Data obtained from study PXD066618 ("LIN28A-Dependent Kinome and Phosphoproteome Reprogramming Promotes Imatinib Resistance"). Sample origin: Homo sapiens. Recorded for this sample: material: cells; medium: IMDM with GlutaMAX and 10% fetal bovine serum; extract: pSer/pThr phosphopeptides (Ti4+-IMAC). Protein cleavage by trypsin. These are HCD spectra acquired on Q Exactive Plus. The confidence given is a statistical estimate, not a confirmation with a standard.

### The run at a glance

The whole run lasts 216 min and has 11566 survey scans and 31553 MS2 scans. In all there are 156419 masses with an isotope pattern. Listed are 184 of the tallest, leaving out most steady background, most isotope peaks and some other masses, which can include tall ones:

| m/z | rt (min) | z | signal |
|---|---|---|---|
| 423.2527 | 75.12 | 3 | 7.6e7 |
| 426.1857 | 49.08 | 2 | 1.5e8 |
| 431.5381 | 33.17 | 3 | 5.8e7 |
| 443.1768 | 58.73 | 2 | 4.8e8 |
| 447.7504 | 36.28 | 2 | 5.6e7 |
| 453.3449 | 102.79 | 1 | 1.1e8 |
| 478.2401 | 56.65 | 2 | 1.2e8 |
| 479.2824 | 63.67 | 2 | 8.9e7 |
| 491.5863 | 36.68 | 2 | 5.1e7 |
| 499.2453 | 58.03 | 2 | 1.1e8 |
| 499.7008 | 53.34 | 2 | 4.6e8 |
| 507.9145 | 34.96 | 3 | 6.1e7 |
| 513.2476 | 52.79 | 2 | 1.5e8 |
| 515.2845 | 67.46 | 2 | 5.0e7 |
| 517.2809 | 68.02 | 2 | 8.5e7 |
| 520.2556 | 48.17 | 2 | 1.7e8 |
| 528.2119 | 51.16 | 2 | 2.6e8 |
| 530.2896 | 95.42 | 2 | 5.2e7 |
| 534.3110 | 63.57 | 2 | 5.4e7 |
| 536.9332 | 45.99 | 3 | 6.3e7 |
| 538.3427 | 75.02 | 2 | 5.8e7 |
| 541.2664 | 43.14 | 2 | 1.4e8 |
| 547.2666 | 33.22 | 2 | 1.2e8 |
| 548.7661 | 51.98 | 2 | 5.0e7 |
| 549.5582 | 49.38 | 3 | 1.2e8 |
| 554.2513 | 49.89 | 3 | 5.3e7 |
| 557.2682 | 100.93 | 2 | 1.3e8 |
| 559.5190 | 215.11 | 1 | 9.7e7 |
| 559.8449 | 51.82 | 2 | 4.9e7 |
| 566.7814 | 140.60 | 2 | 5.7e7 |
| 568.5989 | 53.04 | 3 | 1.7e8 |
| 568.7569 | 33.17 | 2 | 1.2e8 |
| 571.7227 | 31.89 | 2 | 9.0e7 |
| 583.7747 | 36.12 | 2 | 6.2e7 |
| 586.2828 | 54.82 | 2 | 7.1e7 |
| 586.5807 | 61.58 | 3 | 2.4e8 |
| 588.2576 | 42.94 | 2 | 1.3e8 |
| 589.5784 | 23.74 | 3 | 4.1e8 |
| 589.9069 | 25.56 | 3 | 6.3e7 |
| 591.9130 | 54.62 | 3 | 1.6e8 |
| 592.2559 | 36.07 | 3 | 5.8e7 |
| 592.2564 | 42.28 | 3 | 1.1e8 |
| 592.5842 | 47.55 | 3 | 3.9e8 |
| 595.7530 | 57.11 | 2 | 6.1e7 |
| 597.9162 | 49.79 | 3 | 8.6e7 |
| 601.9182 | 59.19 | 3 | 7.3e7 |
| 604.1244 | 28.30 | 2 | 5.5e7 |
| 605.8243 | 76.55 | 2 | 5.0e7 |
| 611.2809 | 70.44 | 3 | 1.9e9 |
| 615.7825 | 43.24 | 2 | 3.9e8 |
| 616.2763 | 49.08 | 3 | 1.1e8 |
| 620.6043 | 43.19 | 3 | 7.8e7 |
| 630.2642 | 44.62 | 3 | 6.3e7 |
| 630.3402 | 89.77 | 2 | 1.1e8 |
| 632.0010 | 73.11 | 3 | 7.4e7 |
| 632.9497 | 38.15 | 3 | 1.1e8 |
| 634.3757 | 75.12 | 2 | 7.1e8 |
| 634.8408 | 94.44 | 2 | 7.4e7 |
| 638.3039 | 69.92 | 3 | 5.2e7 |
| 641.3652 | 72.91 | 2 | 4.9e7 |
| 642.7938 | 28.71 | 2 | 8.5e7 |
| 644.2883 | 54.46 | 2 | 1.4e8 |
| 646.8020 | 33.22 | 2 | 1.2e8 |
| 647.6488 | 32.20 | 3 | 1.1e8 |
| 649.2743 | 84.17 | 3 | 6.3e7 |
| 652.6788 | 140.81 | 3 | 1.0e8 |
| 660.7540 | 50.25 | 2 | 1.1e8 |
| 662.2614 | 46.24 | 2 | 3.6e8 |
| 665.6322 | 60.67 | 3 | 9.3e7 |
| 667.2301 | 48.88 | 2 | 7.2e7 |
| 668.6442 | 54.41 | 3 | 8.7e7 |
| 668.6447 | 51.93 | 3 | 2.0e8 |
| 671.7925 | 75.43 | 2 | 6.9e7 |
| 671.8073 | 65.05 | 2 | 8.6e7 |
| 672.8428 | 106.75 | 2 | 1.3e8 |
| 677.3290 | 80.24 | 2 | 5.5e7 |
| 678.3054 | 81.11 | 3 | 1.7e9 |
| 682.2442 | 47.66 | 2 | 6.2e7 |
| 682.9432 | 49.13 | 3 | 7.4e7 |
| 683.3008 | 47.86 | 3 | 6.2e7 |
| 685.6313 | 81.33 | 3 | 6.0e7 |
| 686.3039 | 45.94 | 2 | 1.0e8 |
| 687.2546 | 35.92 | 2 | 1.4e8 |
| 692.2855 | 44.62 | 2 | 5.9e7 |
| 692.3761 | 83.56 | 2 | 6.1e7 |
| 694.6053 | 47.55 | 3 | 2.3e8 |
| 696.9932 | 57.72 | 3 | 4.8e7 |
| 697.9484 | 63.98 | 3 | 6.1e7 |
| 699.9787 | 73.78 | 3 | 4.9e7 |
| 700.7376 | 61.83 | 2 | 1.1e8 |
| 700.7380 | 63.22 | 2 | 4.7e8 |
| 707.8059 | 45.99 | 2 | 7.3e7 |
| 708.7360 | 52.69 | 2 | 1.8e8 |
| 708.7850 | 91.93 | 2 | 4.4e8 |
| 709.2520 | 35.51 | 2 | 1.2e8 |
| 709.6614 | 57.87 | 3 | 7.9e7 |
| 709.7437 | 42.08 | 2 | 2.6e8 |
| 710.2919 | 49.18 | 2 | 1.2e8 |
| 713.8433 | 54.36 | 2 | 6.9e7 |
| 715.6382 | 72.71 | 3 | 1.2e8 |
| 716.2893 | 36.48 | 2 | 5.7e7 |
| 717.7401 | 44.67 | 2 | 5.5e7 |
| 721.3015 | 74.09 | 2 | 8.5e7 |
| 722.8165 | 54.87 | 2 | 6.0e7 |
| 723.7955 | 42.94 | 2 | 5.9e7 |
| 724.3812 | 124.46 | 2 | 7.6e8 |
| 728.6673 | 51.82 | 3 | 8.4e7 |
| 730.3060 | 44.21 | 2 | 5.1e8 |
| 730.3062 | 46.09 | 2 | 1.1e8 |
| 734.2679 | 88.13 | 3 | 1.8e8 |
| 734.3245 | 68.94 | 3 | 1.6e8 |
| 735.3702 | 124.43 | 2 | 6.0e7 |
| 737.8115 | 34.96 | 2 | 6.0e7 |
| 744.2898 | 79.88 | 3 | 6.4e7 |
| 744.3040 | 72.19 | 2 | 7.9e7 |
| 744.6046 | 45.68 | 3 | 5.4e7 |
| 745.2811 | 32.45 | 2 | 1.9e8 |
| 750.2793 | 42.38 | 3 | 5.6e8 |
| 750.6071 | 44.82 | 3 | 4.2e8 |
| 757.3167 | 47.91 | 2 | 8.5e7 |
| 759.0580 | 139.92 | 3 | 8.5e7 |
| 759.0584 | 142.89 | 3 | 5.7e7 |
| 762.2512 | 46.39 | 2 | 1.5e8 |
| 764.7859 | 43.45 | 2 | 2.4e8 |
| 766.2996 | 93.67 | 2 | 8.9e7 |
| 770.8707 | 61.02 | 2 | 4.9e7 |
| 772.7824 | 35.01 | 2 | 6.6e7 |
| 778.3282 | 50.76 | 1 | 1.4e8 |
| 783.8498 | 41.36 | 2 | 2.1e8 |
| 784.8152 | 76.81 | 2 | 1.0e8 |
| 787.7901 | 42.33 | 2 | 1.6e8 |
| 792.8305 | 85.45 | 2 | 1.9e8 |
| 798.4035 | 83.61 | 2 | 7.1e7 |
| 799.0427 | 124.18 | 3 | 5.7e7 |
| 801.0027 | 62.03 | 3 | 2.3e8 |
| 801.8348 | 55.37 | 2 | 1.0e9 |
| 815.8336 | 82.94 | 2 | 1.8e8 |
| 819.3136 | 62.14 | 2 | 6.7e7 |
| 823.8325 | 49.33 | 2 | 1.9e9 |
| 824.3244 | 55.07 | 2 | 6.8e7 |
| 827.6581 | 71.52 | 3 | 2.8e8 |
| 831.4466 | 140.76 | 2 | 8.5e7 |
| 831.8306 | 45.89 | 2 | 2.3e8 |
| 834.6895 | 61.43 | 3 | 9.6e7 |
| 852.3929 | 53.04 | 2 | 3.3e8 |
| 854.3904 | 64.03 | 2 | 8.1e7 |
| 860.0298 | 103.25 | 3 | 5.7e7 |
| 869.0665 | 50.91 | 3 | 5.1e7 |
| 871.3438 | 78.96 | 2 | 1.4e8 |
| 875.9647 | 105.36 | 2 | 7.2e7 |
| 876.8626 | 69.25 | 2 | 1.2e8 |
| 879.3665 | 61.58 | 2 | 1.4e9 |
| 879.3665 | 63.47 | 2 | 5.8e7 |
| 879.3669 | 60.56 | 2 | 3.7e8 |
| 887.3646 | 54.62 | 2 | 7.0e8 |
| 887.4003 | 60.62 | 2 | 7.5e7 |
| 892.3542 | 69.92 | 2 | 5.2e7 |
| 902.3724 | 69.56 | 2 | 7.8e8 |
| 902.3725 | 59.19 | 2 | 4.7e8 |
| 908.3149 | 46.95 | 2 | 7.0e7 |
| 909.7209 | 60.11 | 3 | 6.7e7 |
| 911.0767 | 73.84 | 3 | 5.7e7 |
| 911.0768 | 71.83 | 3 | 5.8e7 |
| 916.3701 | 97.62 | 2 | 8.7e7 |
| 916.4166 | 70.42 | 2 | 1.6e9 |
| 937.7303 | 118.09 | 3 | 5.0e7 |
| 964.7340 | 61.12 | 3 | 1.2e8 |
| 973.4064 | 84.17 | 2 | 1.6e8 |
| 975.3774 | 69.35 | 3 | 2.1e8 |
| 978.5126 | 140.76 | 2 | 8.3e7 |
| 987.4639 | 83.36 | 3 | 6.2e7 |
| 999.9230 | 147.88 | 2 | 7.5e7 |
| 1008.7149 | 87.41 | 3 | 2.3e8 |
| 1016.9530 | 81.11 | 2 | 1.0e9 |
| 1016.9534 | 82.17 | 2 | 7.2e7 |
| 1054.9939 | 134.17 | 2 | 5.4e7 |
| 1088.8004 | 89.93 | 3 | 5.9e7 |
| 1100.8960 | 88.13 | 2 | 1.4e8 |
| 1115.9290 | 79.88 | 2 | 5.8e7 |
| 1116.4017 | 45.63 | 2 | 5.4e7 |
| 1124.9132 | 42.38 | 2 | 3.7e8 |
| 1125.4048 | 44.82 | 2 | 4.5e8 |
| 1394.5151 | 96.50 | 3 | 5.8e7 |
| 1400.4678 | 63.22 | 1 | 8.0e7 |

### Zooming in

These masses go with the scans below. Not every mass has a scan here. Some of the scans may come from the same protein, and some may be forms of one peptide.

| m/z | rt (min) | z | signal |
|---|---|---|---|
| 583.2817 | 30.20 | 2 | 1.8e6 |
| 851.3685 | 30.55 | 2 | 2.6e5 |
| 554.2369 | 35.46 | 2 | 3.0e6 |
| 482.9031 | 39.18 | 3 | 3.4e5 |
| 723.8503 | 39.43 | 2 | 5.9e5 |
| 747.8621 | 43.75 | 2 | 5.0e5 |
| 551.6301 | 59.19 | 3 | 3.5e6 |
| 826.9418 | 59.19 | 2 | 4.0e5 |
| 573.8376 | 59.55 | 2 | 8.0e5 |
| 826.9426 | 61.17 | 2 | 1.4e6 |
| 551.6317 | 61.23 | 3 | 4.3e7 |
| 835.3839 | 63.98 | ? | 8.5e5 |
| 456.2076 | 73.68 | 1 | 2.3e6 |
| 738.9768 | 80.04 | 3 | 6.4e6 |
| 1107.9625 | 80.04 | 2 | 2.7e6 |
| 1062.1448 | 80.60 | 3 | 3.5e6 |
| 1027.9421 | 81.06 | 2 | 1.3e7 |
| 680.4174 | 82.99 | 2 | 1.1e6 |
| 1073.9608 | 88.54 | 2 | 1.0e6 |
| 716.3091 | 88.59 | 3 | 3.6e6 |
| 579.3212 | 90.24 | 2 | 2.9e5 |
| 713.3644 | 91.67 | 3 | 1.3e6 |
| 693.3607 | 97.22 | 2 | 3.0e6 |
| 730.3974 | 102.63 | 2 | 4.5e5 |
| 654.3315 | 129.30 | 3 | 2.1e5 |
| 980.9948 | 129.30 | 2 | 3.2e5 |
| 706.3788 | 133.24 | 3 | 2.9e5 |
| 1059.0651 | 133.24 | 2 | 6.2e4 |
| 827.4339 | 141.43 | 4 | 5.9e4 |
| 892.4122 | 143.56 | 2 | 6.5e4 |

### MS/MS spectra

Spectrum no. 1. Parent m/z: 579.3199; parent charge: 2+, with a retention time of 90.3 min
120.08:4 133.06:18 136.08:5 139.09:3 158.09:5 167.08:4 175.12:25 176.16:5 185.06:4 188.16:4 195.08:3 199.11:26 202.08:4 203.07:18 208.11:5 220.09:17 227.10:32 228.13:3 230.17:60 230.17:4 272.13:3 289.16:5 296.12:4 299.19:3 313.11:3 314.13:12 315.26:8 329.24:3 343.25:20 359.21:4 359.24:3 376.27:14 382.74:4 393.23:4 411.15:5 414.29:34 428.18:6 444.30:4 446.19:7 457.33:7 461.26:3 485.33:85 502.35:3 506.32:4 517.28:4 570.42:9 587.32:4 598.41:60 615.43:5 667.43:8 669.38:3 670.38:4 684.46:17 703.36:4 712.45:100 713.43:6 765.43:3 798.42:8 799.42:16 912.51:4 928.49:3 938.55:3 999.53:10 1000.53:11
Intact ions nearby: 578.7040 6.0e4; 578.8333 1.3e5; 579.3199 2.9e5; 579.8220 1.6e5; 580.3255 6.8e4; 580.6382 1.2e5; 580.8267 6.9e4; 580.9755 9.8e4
Proposed peptides:
#1 (tmt)-LAALNPESN (confidence 99%)
Protein: Chloride intracellular channel protein 1 (CLIC1, O00299)
Assignments: {"y1": 133.06, "y2": 220.09, "y4": 446.19, "b1": 343.25, "b2": 414.29, "b3": 485.33, "b4": 598.41, "b5": 712.45, "b7": 938.55, "y2-H2O": 202.08, "y2-NH3": 203.07, "y4-H2O": 428.18, "a1": 315.26, "a3": 457.33, "a4": 570.42, "a5": 684.46, "internal PE-CO": 199.11, "internal PE": 227.10, "internal LN": 228.13, "internal PES-H2O": 296.12, "internal PES": 314.13, "tag ion": 230.17}

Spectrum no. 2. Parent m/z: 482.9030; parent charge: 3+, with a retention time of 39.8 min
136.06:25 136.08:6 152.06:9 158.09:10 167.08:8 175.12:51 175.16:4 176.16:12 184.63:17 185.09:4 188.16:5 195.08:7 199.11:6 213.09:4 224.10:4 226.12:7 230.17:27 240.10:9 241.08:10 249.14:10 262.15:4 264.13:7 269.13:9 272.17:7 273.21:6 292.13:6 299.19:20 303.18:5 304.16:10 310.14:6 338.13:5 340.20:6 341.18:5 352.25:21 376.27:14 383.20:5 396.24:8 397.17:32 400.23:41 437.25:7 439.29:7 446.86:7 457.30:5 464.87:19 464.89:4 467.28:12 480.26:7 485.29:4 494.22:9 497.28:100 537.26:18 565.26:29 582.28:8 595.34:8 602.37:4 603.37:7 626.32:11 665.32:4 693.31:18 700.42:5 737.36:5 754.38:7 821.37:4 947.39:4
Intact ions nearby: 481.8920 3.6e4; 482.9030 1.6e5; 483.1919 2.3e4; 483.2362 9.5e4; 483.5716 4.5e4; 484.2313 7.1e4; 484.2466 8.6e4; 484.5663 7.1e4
Proposed peptides:
#1 (tmt)-S(ph)PAQQEPPQR (confidence 99%)
Protein: AF4/FMR2 family member 1 (AFF1, P51825)
Assignments: {"y1": 175.12, "y2": 303.18, "y3": 400.23, "y4": 497.28, "y4++": 249.14, "y5": 626.32, "y6": 754.38, "b1": 397.17, "b2": 494.22, "b3": 565.26, "b4": 693.31, "b5": 821.37, "y1-NH3": 158.09, "y3-NH3": 383.20, "y4-NH3": 480.26, "y6-NH3": 737.36, "b2-H3PO4": 396.24, "b3-H3PO4": 467.28, "b4-H3PO4": 595.34, "a3": 537.26, "a4": 665.32, "internal PQ": 226.12, "tag ion": 230.17}

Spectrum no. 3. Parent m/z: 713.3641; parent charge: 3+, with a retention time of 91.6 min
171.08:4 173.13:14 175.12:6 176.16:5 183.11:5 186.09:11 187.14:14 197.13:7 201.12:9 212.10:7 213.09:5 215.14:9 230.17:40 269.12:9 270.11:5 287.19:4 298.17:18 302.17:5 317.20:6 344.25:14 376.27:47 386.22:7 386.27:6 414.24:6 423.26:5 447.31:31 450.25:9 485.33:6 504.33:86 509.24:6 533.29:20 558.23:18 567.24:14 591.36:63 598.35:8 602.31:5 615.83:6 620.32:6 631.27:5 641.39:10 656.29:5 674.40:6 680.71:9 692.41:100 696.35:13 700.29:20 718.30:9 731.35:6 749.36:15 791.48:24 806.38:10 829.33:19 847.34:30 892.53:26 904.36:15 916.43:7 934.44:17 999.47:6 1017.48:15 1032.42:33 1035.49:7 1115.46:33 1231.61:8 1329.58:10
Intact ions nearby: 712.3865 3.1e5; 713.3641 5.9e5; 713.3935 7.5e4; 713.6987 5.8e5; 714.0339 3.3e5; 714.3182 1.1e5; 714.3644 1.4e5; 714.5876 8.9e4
Proposed peptides:
#1 (tmt)-SS(ph)FSEGQTLTVTSGAK(tmt) (confidence 98%)
Protein: Run domain Beclin-1-interacting and cysteine-rich domain-containing protein (RUBCN, Q92622)
Assignments: {"y1": 376.27, "y2": 447.31, "y3": 504.33, "y4": 591.36, "y5": 692.41, "y6": 791.48, "y7": 892.53, "b1": 317.20, "b3": 631.27, "b4": 718.30, "b5": 847.34, "b6": 904.36, "b7": 1032.42, "y5-H2O": 674.40, "b2-H3PO4": 386.22, "b3-H3PO4": 533.29, "b4-H3PO4": 620.32, "b4-H2O": 700.29, "b5-H3PO4": 749.36, "b5-H2O": 829.33, "b6-H3PO4": 806.38, "b7-H3PO4": 934.44, "b8-H3PO4": 1035.49, "b8-H2O": 1115.46, "b10-H2O": 1329.58, "internal TV-CO": 173.13, "internal TV-H2O": 183.11, "internal GQ": 186.09, "internal TL-CO": 187.14, "internal TL-H2O": 197.13, "internal TV": 201.12, "internal TL": 215.14, "internal TVT": 302.17, "tag ion": 230.17}

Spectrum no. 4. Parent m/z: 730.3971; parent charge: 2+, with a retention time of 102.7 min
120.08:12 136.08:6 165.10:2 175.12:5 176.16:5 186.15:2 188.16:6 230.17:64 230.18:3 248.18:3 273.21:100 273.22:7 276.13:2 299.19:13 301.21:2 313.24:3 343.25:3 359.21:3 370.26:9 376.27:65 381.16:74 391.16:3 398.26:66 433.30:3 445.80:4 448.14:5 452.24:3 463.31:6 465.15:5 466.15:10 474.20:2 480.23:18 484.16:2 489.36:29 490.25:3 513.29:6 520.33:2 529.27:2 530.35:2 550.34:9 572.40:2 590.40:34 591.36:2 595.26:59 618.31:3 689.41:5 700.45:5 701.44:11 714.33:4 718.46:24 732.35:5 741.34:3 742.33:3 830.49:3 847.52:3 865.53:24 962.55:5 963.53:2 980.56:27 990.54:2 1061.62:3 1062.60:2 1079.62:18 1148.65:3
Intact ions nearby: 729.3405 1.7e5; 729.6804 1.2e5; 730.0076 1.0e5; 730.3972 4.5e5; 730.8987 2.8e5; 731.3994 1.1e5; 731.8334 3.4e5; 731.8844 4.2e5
Proposed peptides:
#1 (tmt)-C(triox)VDFQTLK(tmt) (confidence 90%)
Protein: DNA replication licensing factor MCM5 (MCM5, P33992)
Assignments: {"y1": 376.27, "y2": 489.36, "y3": 590.40, "y4": 718.46, "y5": 865.53, "y6": 980.56, "y7": 1079.62, "b1": 381.16, "b2": 480.23, "b3": 595.26, "b4": 742.33, "y3-H2O": 572.40, "y4-H2O": 700.45, "y4-NH3": 701.44, "y5-H2O": 847.52, "y6-H2O": 962.55, "y6-NH3": 963.53, "y7-H2O": 1061.62, "y7-NH3": 1062.60, "a2": 452.24, "a4": 714.33, "internal FQ": 276.13, "internal DFQ": 391.16, "immonium F": 120.08, "tag ion": 230.17}

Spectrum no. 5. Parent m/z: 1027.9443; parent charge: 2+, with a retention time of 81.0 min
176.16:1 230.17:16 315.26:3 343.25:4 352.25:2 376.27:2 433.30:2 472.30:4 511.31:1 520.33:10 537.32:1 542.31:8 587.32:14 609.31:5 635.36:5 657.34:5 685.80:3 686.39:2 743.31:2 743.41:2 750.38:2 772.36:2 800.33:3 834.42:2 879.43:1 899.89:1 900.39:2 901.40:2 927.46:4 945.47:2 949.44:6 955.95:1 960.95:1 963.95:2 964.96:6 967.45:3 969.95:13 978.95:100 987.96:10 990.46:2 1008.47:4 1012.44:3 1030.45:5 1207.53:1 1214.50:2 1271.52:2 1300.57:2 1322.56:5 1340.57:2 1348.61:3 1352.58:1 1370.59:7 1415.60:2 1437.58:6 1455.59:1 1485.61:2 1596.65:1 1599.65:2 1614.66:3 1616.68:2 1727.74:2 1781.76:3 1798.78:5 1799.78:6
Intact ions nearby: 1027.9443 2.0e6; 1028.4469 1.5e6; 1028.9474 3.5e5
Proposed peptides:
#1 (tmt)-LEDPC(cam)PPS(ph)FC(cam)S(ph)K(tmt) (confidence 90%)
Protein: Neurogenic locus notch homolog protein 4 (NOTCH4, Q99466)
Assignments: {"y1": 376.27, "b1": 343.25, "b2": 472.30, "b3": 587.32, "b9": 1352.58, "y9-H3PO4": 1370.59, "y9-H3PO4++": 685.80, "y10-H3PO4": 1485.61, "y10-H3PO4++": 743.31, "y11-H3PO4": 1614.66, "a1": 315.26, "precursor-H3PO4++": 978.95, "tag ion": 230.17}

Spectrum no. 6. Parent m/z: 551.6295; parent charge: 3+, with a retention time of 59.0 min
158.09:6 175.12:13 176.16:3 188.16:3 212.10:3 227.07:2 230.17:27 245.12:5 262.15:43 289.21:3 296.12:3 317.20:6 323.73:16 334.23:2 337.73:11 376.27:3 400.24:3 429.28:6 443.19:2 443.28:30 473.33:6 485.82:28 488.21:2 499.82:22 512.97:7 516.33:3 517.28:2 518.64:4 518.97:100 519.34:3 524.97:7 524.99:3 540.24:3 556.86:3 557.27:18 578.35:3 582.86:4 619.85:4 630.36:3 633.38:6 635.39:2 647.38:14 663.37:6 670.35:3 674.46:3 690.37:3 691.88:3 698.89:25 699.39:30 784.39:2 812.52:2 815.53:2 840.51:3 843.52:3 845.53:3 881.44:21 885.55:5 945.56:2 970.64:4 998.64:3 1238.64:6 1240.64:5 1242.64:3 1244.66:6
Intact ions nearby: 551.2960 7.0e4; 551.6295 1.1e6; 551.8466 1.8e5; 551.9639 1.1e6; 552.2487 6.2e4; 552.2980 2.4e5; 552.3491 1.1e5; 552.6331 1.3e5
Proposed peptides:
#1 (tmt)-SK(tmt)PNLPS(ph)ESR (confidence 99%)
Protein: Serine/arginine-rich splicing factor 4 (SRSF4, Q08170)
Assignments: {"y1": 175.12, "y2": 262.15, "b1": 317.20, "b2": 674.46, "b2++": 337.73, "b4": 885.55, "b4++": 443.28, "b5": 998.64, "b5++": 499.82, "y1-NH3": 158.09, "y2-NH3": 245.12, "y5-H3PO4": 557.27, "y6-H3PO4": 670.35, "y7-H3PO4": 784.39, "y8-H3PO4": 881.44, "y9-H3PO4++": 619.85, "b7-H3PO4++": 582.86, "b8-H3PO4++": 647.38, "a1": 289.21, "a5": 970.64, "precursor-H3PO4+++": 518.97, "internal PN": 212.10, "tag ion": 230.17}

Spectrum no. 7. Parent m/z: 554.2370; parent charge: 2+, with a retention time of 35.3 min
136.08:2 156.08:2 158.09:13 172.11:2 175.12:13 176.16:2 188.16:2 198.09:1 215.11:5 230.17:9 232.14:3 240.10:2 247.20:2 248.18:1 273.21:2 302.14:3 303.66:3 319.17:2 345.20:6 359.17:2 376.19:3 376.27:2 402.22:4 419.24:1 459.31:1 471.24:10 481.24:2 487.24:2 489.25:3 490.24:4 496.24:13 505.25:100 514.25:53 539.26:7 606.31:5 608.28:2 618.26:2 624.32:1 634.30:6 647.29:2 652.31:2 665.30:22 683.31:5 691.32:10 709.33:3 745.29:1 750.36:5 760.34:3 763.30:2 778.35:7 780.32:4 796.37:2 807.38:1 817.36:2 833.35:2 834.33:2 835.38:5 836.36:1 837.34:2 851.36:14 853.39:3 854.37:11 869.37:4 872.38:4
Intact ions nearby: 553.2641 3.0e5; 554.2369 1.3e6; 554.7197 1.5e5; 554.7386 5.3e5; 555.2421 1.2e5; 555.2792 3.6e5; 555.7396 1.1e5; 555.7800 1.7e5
Proposed peptides:
#1 (tmt)-DGS(ph)YGSGR (confidence 99%)
Protein: Serine/arginine-rich splicing factor 4 (SRSF4, Q08170)
Assignments: {"y1": 175.12, "y2": 232.14, "y3": 319.17, "y4": 376.19, "y5": 539.26, "b1": 345.20, "b2": 402.22, "y1-NH3": 158.09, "y2-NH3": 215.11, "y3-NH3": 302.14, "y4-NH3": 359.17, "y6-H3PO4": 608.28, "y7-H3PO4": 665.30, "b3-H3PO4": 471.24, "b4-H3PO4": 634.30, "b5-H3PO4": 691.32, "b6-H3PO4": 778.35, "b7-H3PO4": 835.38, "precursor-H3PO4++": 505.25, "immonium Y": 136.08, "tag ion": 230.17}

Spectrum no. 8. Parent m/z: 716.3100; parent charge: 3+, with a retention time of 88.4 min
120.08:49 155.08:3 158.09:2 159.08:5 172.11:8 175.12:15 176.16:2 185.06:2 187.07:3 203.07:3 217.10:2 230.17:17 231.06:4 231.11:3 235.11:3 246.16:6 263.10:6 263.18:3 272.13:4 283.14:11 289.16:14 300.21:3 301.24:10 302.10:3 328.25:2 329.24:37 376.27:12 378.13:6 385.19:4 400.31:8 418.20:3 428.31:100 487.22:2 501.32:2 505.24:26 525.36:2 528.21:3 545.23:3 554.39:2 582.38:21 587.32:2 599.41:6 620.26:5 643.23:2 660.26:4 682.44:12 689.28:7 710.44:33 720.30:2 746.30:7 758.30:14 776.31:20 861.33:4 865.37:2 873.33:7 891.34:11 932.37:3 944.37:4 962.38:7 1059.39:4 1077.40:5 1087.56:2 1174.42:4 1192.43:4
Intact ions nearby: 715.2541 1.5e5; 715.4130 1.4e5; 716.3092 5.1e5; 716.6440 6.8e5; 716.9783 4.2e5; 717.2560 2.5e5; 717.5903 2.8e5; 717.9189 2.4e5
Proposed peptides:
#1 (tmt)-VVPGQFDDADSS(ph)DSENR (confidence 80%)
#2 (tmt)-VVPGQFDDADS(ph)SDSENR (confidence 15%)
Positional isomers that this scan does not fully resolve.
Protein: Serine/threonine-protein kinase RIO1 (RIOK1, Q9BRS2)
Assignments (first sequence): {"y1": 175.12, "y2": 289.16, "y3": 418.20, "y4": 505.24, "y5": 620.26, "b1": 329.24, "b2": 428.31, "b3": 525.36, "b4": 582.38, "b5": 710.44, "b8": 1087.56, "y1-NH3": 158.09, "y2-NH3": 272.13, "y4-H2O": 487.22, "y6-H3PO4": 689.28, "y7-H3PO4": 776.31, "y8-H3PO4": 891.34, "y9-H3PO4": 962.38, "y10-H3PO4": 1077.40, "y11-H3PO4": 1192.43, "a1": 301.24, "a2": 400.31, "a4": 554.39, "a5": 682.44, "internal PG": 155.08, "internal DA-CO": 159.08, "internal DS-H2O": 185.06, "internal DA": 187.07, "internal DS": 203.07, "internal DD": 231.06, "internal FD-CO": 235.11, "internal FD": 263.10, "internal PGQ": 283.14, "internal DDA": 302.10, "internal FDD": 378.13, "internal PGQFD": 545.23, "internal PGQFDD": 660.26, "immonium F": 120.08, "tag ion": 230.17}

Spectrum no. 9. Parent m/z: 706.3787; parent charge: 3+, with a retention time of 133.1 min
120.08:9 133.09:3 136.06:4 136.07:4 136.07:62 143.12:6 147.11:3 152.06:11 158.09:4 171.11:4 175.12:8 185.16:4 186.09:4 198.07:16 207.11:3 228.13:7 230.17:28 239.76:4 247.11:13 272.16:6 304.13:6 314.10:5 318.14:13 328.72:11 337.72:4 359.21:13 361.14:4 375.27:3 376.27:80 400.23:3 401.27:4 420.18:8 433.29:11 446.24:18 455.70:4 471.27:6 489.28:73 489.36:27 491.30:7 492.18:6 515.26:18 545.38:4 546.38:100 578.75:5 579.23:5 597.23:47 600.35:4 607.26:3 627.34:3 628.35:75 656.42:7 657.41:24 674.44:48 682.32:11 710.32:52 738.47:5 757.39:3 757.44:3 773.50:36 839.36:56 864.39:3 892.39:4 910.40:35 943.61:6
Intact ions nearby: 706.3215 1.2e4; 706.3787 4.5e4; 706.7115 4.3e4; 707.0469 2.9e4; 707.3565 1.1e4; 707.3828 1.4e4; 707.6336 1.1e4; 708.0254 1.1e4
Proposed peptides:
#1 (tmt)-ESC(triox)LEAYTGIVQGLK(tmt) (confidence 90%)
Protein: Importin subunit beta-1 (KPNB1, Q14974)
Assignments: {"y1": 376.27, "y2": 489.36, "y3": 546.38, "y4": 674.44, "y4++": 337.72, "y5": 773.50, "y7": 943.61, "b1": 359.21, "b2": 446.24, "b3": 597.23, "b4": 710.32, "b5": 839.36, "b6": 910.40, "y4-H2O": 656.42, "y4-NH3": 657.41, "b3-H2O": 579.23, "b6-H2O": 892.39, "a4": 682.32, "internal GI-CO": 143.12, "internal QG-CO": 158.09, "internal GI": 171.11, "internal QG": 186.09, "internal VQ": 228.13, "internal TGI": 272.16, "immonium Y": 136.07, "tag ion": 230.17}

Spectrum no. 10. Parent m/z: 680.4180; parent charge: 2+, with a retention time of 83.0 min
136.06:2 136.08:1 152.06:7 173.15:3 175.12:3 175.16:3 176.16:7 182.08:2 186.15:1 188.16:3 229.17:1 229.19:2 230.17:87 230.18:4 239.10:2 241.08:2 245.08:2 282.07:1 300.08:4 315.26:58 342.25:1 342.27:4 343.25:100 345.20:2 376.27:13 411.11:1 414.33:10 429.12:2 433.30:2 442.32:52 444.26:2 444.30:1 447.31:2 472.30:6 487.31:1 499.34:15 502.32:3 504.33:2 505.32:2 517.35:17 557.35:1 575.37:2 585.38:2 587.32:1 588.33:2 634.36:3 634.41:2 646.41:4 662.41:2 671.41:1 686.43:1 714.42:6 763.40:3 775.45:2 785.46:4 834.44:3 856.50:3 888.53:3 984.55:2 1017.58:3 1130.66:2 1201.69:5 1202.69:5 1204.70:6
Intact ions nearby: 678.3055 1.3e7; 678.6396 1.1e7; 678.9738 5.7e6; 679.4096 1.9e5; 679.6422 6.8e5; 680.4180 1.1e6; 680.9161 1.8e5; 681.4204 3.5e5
Proposed peptides:
#1 (tmt)-LELEAAQK(tmt) (confidence 99%)
Protein: Importin subunit beta-1 (KPNB1, Q14974)
Assignments: {"y1": 376.27, "y2": 504.33, "y3": 575.37, "y4": 646.41, "y5": 775.45, "y6": 888.53, "y7": 1017.58, "b1": 343.25, "b2": 472.30, "b3": 585.38, "b4": 714.42, "b5": 785.46, "b6": 856.50, "b7": 984.55, "y2-NH3": 487.31, "a1": 315.26, "a2": 444.30, "a4": 686.43, "precursor-H2O++": 671.41, "tag ion": 230.17}

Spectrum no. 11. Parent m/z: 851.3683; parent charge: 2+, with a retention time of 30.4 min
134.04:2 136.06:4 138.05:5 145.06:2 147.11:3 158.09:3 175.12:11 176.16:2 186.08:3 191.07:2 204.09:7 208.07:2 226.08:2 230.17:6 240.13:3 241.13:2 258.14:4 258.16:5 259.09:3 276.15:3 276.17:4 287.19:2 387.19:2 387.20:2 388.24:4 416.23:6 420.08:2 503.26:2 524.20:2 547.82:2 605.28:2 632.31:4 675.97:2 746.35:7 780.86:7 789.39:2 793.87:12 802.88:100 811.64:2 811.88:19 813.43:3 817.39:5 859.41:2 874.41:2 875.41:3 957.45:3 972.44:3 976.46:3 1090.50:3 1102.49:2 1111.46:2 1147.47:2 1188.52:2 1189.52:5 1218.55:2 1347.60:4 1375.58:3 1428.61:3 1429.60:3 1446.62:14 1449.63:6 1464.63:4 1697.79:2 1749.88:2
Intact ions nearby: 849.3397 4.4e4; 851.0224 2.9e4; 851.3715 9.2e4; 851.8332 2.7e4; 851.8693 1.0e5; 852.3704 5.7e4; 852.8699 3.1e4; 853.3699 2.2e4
Proposed peptides:
#1 (tmt)-GESENAGT(ph)NQETR (confidence 75%)
#2 (tmt)-GESENAGTNQET(ph)R (confidence 20%)
Positional isomers that this scan does not fully resolve.
Protein: Serine/arginine-rich splicing factor 4 (SRSF4, Q08170)
Assignments (first sequence): {"y1": 175.12, "y2": 276.17, "b1": 287.19, "b2": 416.23, "b3": 503.26, "b4": 632.31, "b5": 746.35, "b6": 817.39, "b7": 874.41, "y1-NH3": 158.09, "y2-H2O": 258.16, "y3-H2O": 387.20, "y9-H3PO4": 972.44, "y11-H3PO4": 1188.52, "b8-H3PO4": 957.45, "a2": 388.24, "a6": 789.39, "tag ion": 230.17}

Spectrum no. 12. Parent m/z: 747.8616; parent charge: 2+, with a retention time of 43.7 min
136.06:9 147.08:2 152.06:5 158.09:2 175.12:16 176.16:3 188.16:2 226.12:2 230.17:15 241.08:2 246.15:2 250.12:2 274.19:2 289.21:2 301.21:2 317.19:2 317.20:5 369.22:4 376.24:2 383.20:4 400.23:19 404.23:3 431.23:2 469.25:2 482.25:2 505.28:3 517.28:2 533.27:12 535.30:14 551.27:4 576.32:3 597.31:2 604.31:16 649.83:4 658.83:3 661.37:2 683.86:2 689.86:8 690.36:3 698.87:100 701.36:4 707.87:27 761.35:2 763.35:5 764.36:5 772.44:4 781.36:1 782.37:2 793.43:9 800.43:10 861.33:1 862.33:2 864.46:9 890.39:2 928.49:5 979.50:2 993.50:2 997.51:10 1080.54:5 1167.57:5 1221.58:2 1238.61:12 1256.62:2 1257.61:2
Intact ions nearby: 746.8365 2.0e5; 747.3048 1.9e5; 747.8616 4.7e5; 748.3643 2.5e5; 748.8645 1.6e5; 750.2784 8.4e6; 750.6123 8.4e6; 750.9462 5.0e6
Proposed peptides:
#1 (tmt)-SSEAPVQS(ph)PQR (confidence 99%)
Protein: Ankyrin repeat domain-containing protein 27 (ANKRD27, Q96NW4)
Assignments: {"y1": 175.12, "y3": 400.23, "b1": 317.20, "b2": 404.23, "b3": 533.27, "b4": 604.31, "b5": 701.36, "b6": 800.43, "b7": 928.49, "y1-NH3": 158.09, "y3-NH3": 383.20, "y4-H3PO4": 469.25, "y5-H3PO4": 597.31, "y7-H3PO4": 793.43, "y8-H3PO4": 864.46, "y9-H3PO4": 993.50, "y10-H3PO4": 1080.54, "b8-H3PO4": 997.51, "a1": 289.21, "a2": 376.24, "a3": 505.28, "a4": 576.32, "a6": 772.44, "precursor-H3PO4++": 698.87, "internal PQ": 226.12, "tag ion": 230.17}

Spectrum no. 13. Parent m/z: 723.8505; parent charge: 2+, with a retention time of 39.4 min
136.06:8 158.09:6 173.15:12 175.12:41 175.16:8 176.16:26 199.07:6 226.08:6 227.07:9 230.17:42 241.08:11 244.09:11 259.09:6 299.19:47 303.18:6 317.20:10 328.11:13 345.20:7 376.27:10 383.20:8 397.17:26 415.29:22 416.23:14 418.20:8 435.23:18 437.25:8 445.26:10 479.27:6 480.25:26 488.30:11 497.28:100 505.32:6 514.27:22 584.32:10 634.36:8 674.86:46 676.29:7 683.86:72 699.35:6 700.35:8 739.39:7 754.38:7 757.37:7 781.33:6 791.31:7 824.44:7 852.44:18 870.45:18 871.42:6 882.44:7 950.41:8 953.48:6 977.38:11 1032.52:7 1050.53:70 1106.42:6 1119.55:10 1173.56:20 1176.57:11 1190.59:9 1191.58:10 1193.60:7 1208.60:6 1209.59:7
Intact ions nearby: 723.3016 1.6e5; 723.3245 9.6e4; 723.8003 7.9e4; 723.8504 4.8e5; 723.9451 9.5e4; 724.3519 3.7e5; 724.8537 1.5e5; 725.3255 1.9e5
Same neutral mass as scan 2, in a different charge state and at about the same time. The peaks in common include scan 2's b1, y1, y2, y4 and y6.
Proposed peptides:
#1 (tmt)-S(ph)PAQQEPPQR (confidence 99%)
Protein: AF4/FMR2 family member 1 (AFF1, P51825)
Assignments: {"y1": 175.12, "y2": 303.18, "y4": 497.28, "y6": 754.38, "y7": 882.44, "y8": 953.48, "y9": 1050.53, "b1": 397.17, "b6": 950.41, "y1-NH3": 158.09, "y3-NH3": 383.20, "y4-H2O": 479.27, "y4-NH3": 480.25, "y9-H2O": 1032.52, "b4-NH3": 676.29, "b6-H3PO4": 852.44, "precursor-H3PO4++": 674.86, "tag ion": 230.17}

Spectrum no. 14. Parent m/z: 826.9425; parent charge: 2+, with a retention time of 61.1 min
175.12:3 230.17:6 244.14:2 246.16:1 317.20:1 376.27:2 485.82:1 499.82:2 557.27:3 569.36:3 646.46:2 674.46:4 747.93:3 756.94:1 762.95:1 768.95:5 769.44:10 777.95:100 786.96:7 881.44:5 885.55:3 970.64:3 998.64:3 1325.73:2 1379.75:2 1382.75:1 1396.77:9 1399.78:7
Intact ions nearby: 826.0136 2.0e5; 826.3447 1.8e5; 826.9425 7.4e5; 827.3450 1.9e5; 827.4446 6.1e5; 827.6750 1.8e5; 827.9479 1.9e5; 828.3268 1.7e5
Same neutral mass as scan 6, at another charge, but 2 min later. A modification may sit on another residue here, which would move the fragments between the two sites. Shared peaks include scan 6's b1, b2, b4, b5, b5++ and y1.
Proposed peptides:
#1 (tmt)-SK(tmt)PNLPSES(ph)R (confidence 85%)
#2 (tmt)-SK(tmt)PNLPS(ph)ESR (confidence 15%)
Positional isomers that this scan does not fully resolve.
Protein: Serine/arginine-rich splicing factor 4 (SRSF4, Q08170)
Assignments (first sequence): {"y1": 175.12, "b1": 317.20, "b2": 674.46, "b4": 885.55, "b5": 998.64, "b5++": 499.82, "y2-H3PO4": 244.14, "y5-H3PO4": 557.27, "y8-H3PO4": 881.44, "a2": 646.46, "a5": 970.64, "precursor-H3PO4++": 777.95, "internal K(tmt)PN": 569.36, "tag ion": 230.17}

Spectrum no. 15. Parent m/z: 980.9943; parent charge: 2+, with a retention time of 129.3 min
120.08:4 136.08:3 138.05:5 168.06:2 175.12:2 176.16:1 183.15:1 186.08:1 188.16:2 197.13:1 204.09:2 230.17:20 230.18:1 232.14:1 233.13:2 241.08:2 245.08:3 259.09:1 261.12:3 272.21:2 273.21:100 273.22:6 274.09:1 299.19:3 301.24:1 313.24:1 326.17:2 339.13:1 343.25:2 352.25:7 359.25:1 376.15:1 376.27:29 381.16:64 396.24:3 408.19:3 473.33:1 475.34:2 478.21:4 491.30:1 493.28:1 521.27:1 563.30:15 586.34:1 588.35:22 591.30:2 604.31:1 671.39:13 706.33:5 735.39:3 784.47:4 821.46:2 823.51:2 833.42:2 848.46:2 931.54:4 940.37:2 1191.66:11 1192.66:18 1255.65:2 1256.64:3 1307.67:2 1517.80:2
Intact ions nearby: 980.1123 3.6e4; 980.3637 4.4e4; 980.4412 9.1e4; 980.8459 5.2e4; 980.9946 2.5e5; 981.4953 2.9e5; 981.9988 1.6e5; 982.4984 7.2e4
Proposed peptides:
#1 (tmt)-C(triox)PLDPYFIM(ox)PDK(tmt) (confidence 90%)
Protein: DNA replication licensing factor MCM5 (MCM5, P33992)
Assignments: {"y1": 376.27, "y2": 491.30, "y3": 588.35, "y4": 735.39, "y5": 848.46, "y8": 1255.65, "b1": 381.16, "b2": 478.21, "b3": 591.30, "b4": 706.33, "y1-NH3": 359.25, "y4-CH4SO": 671.39, "y5-CH4SO": 784.47, "y6-CH4SO": 931.54, "y8-CH4SO": 1191.66, "a3": 563.30, "internal PLD": 326.17, "internal DPY": 376.15, "internal PYF": 408.19, "internal PYFI": 521.27, "immonium F": 120.08, "immonium Y": 136.08, "tag ion": 230.17}

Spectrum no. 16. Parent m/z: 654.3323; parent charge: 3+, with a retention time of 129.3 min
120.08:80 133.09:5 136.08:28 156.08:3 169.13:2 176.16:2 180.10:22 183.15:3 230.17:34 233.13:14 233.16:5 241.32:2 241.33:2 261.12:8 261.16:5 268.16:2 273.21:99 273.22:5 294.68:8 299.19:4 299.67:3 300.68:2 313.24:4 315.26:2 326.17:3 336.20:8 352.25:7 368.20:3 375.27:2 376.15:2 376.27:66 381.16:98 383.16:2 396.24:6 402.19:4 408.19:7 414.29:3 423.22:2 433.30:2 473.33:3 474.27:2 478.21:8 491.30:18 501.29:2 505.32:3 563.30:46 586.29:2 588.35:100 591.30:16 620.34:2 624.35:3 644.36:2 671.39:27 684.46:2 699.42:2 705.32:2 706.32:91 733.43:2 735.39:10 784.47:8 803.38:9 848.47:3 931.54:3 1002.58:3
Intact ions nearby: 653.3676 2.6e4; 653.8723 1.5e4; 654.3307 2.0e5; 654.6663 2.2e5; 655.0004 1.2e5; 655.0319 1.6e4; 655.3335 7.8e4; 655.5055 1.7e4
The same neutral mass as scan 15, at another charge and at about the same time. Recurring here: that scan's b2, b3, b4, y1, y2, y3, y4 and y5.
Proposed peptides:
#1 (tmt)-C(triox)PLDPYFIM(ox)PDK(tmt) (confidence 90%)
Protein: DNA replication licensing factor MCM5 (MCM5, P33992)
Assignments: {"y1": 376.27, "y2": 491.30, "y3": 588.35, "y3++": 294.68, "y4": 735.39, "y4++": 368.20, "y5": 848.47, "b1": 381.16, "b2": 478.21, "b3": 591.30, "b4": 706.32, "b5": 803.38, "y2-NH3": 474.27, "y4-CH4SO": 671.39, "y4-CH4SO++": 336.20, "y5-CH4SO": 784.47, "y6-CH4SO": 931.54, "a3": 563.30, "internal PY-CO": 233.13, "internal FI-CO": 233.16, "internal PY": 261.12, "internal FI": 261.16, "internal PLD": 326.17, "internal DPY": 376.15, "internal PYF": 408.19, "internal PLDP": 423.22, "internal PLDPY": 586.29, "immonium F": 120.08, "immonium Y": 136.08, "tag ion": 230.17}

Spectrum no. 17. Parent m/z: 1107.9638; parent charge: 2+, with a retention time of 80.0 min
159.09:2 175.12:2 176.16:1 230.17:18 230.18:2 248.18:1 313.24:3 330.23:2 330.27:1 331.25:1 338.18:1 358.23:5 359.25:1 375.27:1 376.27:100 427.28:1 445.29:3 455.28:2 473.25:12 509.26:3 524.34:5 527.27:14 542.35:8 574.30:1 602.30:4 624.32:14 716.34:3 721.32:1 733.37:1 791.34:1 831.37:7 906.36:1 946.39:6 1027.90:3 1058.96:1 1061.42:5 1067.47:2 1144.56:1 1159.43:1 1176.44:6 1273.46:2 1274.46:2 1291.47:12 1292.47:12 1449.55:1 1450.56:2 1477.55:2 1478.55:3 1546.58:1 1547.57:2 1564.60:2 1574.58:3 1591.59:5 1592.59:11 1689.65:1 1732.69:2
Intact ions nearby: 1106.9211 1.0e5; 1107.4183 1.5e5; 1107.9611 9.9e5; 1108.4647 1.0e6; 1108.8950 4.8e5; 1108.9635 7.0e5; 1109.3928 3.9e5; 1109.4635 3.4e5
Proposed peptides:
#1 (tmt)-QDENDDDDDWNPC(triox)K(tmt) (confidence 90%)
Protein: Importin subunit beta-1 (KPNB1, Q14974)
Assignments: {"y1": 376.27, "y2": 527.27, "y3": 624.32, "b1": 358.23, "b2": 473.25, "b3": 602.30, "b4": 716.34, "b5": 831.37, "b6": 946.39, "b7": 1061.42, "b8": 1176.44, "b9": 1291.47, "b10": 1477.55, "b11": 1591.59, "y1-NH3": 359.25, "y2-H2O": 509.26, "b9-H2O": 1273.46, "b11-NH3": 1574.58, "a1": 330.23, "a3": 574.30, "a10": 1449.55, "immonium W": 159.09, "tag ion": 230.17, "b9-H2O isotope": 1274.46, "b9 isotope": 1292.47, "a10 isotope": 1450.56}

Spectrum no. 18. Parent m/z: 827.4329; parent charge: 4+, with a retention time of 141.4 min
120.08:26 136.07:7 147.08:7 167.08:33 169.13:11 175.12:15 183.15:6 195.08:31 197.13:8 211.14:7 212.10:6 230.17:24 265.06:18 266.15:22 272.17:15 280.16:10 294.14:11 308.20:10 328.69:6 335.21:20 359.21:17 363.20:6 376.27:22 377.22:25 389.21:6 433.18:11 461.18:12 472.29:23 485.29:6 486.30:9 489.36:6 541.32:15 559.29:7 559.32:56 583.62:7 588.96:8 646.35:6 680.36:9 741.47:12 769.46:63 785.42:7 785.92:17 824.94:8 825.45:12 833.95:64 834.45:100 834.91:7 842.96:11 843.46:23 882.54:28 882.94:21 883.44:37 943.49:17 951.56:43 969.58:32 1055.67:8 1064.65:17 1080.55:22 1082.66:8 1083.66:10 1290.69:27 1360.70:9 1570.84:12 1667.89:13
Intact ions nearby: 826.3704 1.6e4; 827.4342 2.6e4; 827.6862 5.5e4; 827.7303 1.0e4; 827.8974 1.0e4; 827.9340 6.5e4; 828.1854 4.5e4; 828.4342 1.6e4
Proposed peptides:
#1 (tmt)-ELSPLISLPS(ph)PVPPLS(ph)PIHSNQQTLPR (confidence 99%)
Protein: AF4/FMR2 family member 1 (AFF1, P51825)
Assignments: {"y1": 175.12, "y2": 272.17, "y4": 486.30, "y8": 943.49, "y9": 1080.55, "y11": 1290.69, "y15++": 882.94, "y15+++": 588.96, "b1": 359.21, "b2": 472.29, "b3": 559.32, "b5": 769.46, "b6": 882.54, "b7": 969.58, "b8": 1082.66, "y6-NH3++": 363.20, "y12-H3PO4++": 680.36, "y14-H3PO4++": 785.42, "y15-H3PO4++": 833.95, "b3-H2O": 541.32, "b7-H2O": 951.56, "b8-H2O": 1064.65, "a5": 741.47, "internal PV-CO": 169.13, "internal PL-CO": 183.15, "internal PV": 197.13, "internal PL": 211.14, "internal PS(ph)": 265.06, "internal PPL": 308.20, "internal PS(ph)PV": 461.18, "tag ion": 230.17, "y15-H3PO4++ isotope": 834.45, "y15++ isotope": 883.44, "b8 isotope": 1083.66}

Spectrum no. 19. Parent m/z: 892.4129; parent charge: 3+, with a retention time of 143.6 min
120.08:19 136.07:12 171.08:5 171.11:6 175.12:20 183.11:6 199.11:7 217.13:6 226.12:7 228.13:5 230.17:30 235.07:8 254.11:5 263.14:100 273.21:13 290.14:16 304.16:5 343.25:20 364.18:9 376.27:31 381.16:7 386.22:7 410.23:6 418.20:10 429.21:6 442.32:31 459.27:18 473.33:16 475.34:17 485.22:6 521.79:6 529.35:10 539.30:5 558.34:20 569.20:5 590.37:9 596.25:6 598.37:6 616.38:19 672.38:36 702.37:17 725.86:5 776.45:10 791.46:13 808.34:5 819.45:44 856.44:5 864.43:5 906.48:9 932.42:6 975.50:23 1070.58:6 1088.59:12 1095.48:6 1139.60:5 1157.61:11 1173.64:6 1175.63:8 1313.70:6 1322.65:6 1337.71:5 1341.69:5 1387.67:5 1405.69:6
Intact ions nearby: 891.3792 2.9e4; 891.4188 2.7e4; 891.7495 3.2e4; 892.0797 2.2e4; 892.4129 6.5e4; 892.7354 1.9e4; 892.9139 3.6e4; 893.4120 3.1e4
Proposed peptides: no peptide assigned

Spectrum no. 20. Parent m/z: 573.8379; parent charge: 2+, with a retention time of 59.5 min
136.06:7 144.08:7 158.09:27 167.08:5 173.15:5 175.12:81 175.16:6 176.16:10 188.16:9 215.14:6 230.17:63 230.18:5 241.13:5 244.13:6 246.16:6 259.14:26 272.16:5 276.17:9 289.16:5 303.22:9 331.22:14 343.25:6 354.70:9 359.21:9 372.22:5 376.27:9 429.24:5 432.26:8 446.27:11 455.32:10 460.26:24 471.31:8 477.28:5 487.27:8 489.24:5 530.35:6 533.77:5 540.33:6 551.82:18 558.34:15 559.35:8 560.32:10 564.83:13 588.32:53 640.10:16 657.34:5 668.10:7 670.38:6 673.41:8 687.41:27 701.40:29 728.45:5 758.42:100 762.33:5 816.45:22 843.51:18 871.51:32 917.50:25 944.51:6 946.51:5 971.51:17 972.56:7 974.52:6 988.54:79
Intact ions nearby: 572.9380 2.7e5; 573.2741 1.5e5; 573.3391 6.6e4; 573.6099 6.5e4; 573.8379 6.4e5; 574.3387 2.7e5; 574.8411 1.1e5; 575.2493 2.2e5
Proposed peptides:
#1 (tmt)-TEQLGLTR (confidence 99%)
Protein: Ribosome biogenesis protein WDR12 (WDR12, Q9GZL7)
Assignments: {"y1": 175.12, "y2": 276.17, "y4": 446.27, "y5": 559.35, "y6": 687.41, "y7": 816.45, "b1": 331.22, "b2": 460.26, "b3": 588.32, "b4": 701.40, "b5": 758.42, "b6": 871.51, "b7": 972.56, "y1-NH3": 158.09, "y2-NH3": 259.14, "y3-NH3": 372.22, "y4-NH3": 429.24, "y6-NH3": 670.38, "a1": 303.22, "a2": 432.26, "a3": 560.32, "a4": 673.41, "a6": 843.51, "precursor-H2O++": 564.83, "internal LT": 215.14, "internal GLT": 272.16, "tag ion": 230.17}

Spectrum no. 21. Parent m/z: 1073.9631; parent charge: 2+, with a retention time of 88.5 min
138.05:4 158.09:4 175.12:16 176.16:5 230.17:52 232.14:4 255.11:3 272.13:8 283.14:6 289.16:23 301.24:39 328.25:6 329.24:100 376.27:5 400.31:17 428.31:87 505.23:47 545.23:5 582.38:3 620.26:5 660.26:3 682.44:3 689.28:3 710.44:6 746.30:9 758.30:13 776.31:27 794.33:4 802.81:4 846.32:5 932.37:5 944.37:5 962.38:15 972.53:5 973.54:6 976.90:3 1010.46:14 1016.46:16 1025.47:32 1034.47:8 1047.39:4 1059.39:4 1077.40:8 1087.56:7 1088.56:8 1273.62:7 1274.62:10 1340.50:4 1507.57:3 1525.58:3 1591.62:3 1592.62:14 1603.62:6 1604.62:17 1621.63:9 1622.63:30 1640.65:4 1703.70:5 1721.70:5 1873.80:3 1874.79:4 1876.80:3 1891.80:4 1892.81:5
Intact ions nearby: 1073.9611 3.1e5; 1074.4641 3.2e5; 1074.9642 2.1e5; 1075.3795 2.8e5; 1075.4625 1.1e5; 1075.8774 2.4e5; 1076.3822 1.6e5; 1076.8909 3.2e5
Proposed peptides:
#1 (tmt)-VVPGQFDDADSS(ph)DSENR (confidence 80%)
#2 (tmt)-VVPGQFDDADS(ph)SDSENR (confidence 20%)
Positional isomers that this scan does not fully resolve.
Protein: Serine/threonine-protein kinase RIO1 (RIOK1, Q9BRS2)
Assignments (first sequence): {"y1": 175.12, "y2": 289.16, "y4": 505.23, "y5": 620.26, "b1": 329.24, "b2": 428.31, "b4": 582.38, "b5": 710.44, "b7": 972.53, "b8": 1087.56, "b10": 1273.62, "y1-NH3": 158.09, "y2-NH3": 272.13, "y6-H3PO4": 689.28, "y7-H3PO4": 776.31, "y9-H3PO4": 962.38, "y10-H3PO4": 1077.40, "y15-H3PO4": 1621.63, "a1": 301.24, "a2": 400.31, "a5": 682.44, "internal PGQ": 283.14, "internal PGQFD": 545.23, "internal PGQFDD": 660.26, "tag ion": 230.17, "b7 isotope": 973.54, "b8 isotope": 1088.56, "b10 isotope": 1274.62}

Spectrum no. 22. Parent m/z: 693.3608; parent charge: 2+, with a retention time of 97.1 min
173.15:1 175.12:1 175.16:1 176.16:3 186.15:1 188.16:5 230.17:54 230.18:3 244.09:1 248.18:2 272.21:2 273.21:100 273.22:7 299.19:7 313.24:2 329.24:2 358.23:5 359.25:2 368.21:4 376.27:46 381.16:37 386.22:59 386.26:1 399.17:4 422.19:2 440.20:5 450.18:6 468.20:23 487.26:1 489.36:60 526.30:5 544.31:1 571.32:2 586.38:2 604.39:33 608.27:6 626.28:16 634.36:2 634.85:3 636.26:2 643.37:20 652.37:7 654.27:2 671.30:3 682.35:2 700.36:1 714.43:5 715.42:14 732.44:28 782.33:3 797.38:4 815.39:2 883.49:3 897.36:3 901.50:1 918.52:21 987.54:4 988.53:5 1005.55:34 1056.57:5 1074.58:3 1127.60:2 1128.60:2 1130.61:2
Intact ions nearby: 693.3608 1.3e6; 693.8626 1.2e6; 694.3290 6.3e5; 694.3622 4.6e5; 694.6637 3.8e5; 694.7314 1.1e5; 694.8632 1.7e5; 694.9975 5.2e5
Proposed peptides:
#1 (tmt)-C(triox)SWQDLK(tmt) (confidence 90%)
Protein: Serine/arginine-rich splicing factor 4 (SRSF4, Q08170) (or a close relative)
Assignments: {"y1": 376.27, "y2": 489.36, "y3": 604.39, "y4": 732.44, "y5": 918.52, "y6": 1005.55, "b1": 381.16, "b2": 468.20, "b3": 654.27, "b4": 782.33, "b5": 897.36, "y1-NH3": 359.25, "y3-H2O": 586.38, "y4-H2O": 714.43, "y4-NH3": 715.42, "y5-NH3": 901.50, "y6-H2O": 987.54, "y6-NH3": 988.53, "b2-H2O": 450.18, "b3-H2O": 636.26, "a2": 440.20, "a3": 626.28, "internal QD": 244.09, "tag ion": 230.17}

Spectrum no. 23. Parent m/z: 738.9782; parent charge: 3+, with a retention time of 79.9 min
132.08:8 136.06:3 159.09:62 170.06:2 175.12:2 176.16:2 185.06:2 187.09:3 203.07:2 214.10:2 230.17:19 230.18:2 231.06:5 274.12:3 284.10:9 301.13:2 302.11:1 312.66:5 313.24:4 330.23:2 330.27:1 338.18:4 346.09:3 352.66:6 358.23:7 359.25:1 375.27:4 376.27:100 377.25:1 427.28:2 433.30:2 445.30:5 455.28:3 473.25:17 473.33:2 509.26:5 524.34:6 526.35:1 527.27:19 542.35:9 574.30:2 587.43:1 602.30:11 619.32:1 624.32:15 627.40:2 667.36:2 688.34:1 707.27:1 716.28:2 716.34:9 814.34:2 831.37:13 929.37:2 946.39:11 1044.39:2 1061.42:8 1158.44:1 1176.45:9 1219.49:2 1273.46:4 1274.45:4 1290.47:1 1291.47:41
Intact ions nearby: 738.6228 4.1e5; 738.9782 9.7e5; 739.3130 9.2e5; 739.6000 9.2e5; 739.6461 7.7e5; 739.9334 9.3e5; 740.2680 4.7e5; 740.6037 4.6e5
Same neutral mass as scan 17, at another charge and at about the same time. Shared peaks include scan 17's b5, b6, b7, b8, b9, y1, y2 and y3.
Proposed peptides:
#1 (tmt)-QDENDDDDDWNPC(triox)K(tmt) (confidence 90%)
Protein: Importin subunit beta-1 (KPNB1, Q14974)
Assignments: {"y1": 376.27, "y2": 527.27, "y3": 624.32, "y3++": 312.66, "b1": 358.23, "b2": 473.25, "b3": 602.30, "b4": 716.34, "b5": 831.37, "b6": 946.39, "b7": 1061.42, "b8": 1176.45, "b9": 1291.47, "y1-NH3": 359.25, "y2-H2O": 509.26, "b5-NH3": 814.34, "b7-NH3": 1044.39, "b8-H2O": 1158.44, "b9-H2O": 1273.46, "b9-NH3": 1274.45, "a1": 330.23, "a3": 574.30, "a4": 688.34, "internal DD-CO": 203.07, "internal DD": 231.06, "internal DW-CO": 274.12, "internal WN": 301.13, "internal DW": 302.11, "internal DDD": 346.09, "immonium W": 159.09, "tag ion": 230.17}

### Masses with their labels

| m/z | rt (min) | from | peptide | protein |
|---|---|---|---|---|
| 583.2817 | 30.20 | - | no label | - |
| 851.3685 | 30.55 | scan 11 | (tmt)-GESENAGT(ph)NQETR (site uncertain) | SRSF4 |
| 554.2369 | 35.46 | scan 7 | (tmt)-DGS(ph)YGSGR | SRSF4 |
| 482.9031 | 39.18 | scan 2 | (tmt)-S(ph)PAQQEPPQR | AFF1 |
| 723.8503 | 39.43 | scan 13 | (tmt)-S(ph)PAQQEPPQR | AFF1 |
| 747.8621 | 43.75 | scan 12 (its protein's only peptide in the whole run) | (tmt)-SSEAPVQS(ph)PQR | ANKRD27 (rests on one peptide) |
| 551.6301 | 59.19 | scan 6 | (tmt)-SK(tmt)PNLPS(ph)ESR | SRSF4 |
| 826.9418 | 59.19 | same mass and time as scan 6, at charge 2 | (tmt)-SK(tmt)PNLPS(ph)ESR | SRSF4 |
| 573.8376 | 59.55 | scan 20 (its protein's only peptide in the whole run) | (tmt)-TEQLGLTR | WDR12 (rests on one peptide) |
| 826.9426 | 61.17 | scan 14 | (tmt)-SK(tmt)PNLPSES(ph)R (site uncertain) | SRSF4 |
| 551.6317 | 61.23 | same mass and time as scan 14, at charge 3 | (tmt)-SK(tmt)PNLPSES(ph)R (site uncertain) | SRSF4 |
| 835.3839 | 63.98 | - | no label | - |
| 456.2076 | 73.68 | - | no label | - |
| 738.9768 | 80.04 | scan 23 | (tmt)-QDENDDDDDWNPC(triox)K(tmt) | KPNB1 |
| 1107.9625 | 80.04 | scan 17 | (tmt)-QDENDDDDDWNPC(triox)K(tmt) | KPNB1 |
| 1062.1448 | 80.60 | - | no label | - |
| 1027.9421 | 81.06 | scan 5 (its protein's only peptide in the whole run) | (tmt)-LEDPC(cam)PPS(ph)FC(cam)S(ph)K(tmt) | NOTCH4 (rests on one peptide) |
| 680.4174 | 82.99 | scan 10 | (tmt)-LELEAAQK(tmt) | KPNB1 |
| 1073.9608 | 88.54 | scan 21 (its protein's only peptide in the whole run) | (tmt)-VVPGQFDDADSS(ph)DSENR (site uncertain) | RIOK1 (rests on one peptide) |
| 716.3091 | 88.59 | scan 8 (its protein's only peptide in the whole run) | (tmt)-VVPGQFDDADSS(ph)DSENR (site uncertain) | RIOK1 (rests on one peptide) |
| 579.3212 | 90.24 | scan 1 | (tmt)-LAALNPESN | CLIC1 |
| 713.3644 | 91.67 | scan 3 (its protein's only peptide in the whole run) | (tmt)-SS(ph)FSEGQTLTVTSGAK(tmt) | RUBCN (rests on one peptide) |
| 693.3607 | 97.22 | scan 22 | (tmt)-C(triox)SWQDLK(tmt) | SRSF4 (or a close relative) |
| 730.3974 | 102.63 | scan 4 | (tmt)-C(triox)VDFQTLK(tmt) | MCM5 |
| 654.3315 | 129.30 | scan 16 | (tmt)-C(triox)PLDPYFIM(ox)PDK(tmt) | MCM5 |
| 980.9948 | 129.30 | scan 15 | (tmt)-C(triox)PLDPYFIM(ox)PDK(tmt) | MCM5 |
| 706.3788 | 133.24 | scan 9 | (tmt)-ESC(triox)LEAYTGIVQGLK(tmt) | KPNB1 |
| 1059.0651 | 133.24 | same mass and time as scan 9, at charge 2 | (tmt)-ESC(triox)LEAYTGIVQGLK(tmt) | KPNB1 |
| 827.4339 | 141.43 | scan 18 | (tmt)-ELSPLISLPS(ph)PVPPLS(ph)PIHSNQQTLPR | AFF1 |
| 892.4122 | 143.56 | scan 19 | no label | - |

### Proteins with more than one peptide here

- Scans 2, 13 and 18: 2 peptides of AF4/FMR2 family member 1 (AFF1, P51825). These scans cover residues 197-223 and 588-597 of its 1210 residues.
- Scans 4, 15 and 16: 2 peptides of DNA replication licensing factor MCM5 (MCM5, P33992). These scans cover residues 207-218 and 221-228 of its 734 residues.
- Scans 6, 7, 11, 14 and 22: 4 peptides of Serine/arginine-rich splicing factor 4 (SRSF4, Q08170). These scans cover residues 76-83, 115-121, 429-441 and 450-459 of its 494 residues. 1 of the peptides could also come from a close relative.
- Scans 9, 10, 17 and 23: 3 peptides of Importin subunit beta-1 (KPNB1, Q14974). These scans cover residues 16-23, 333-346 and 763-777 of its 876 residues.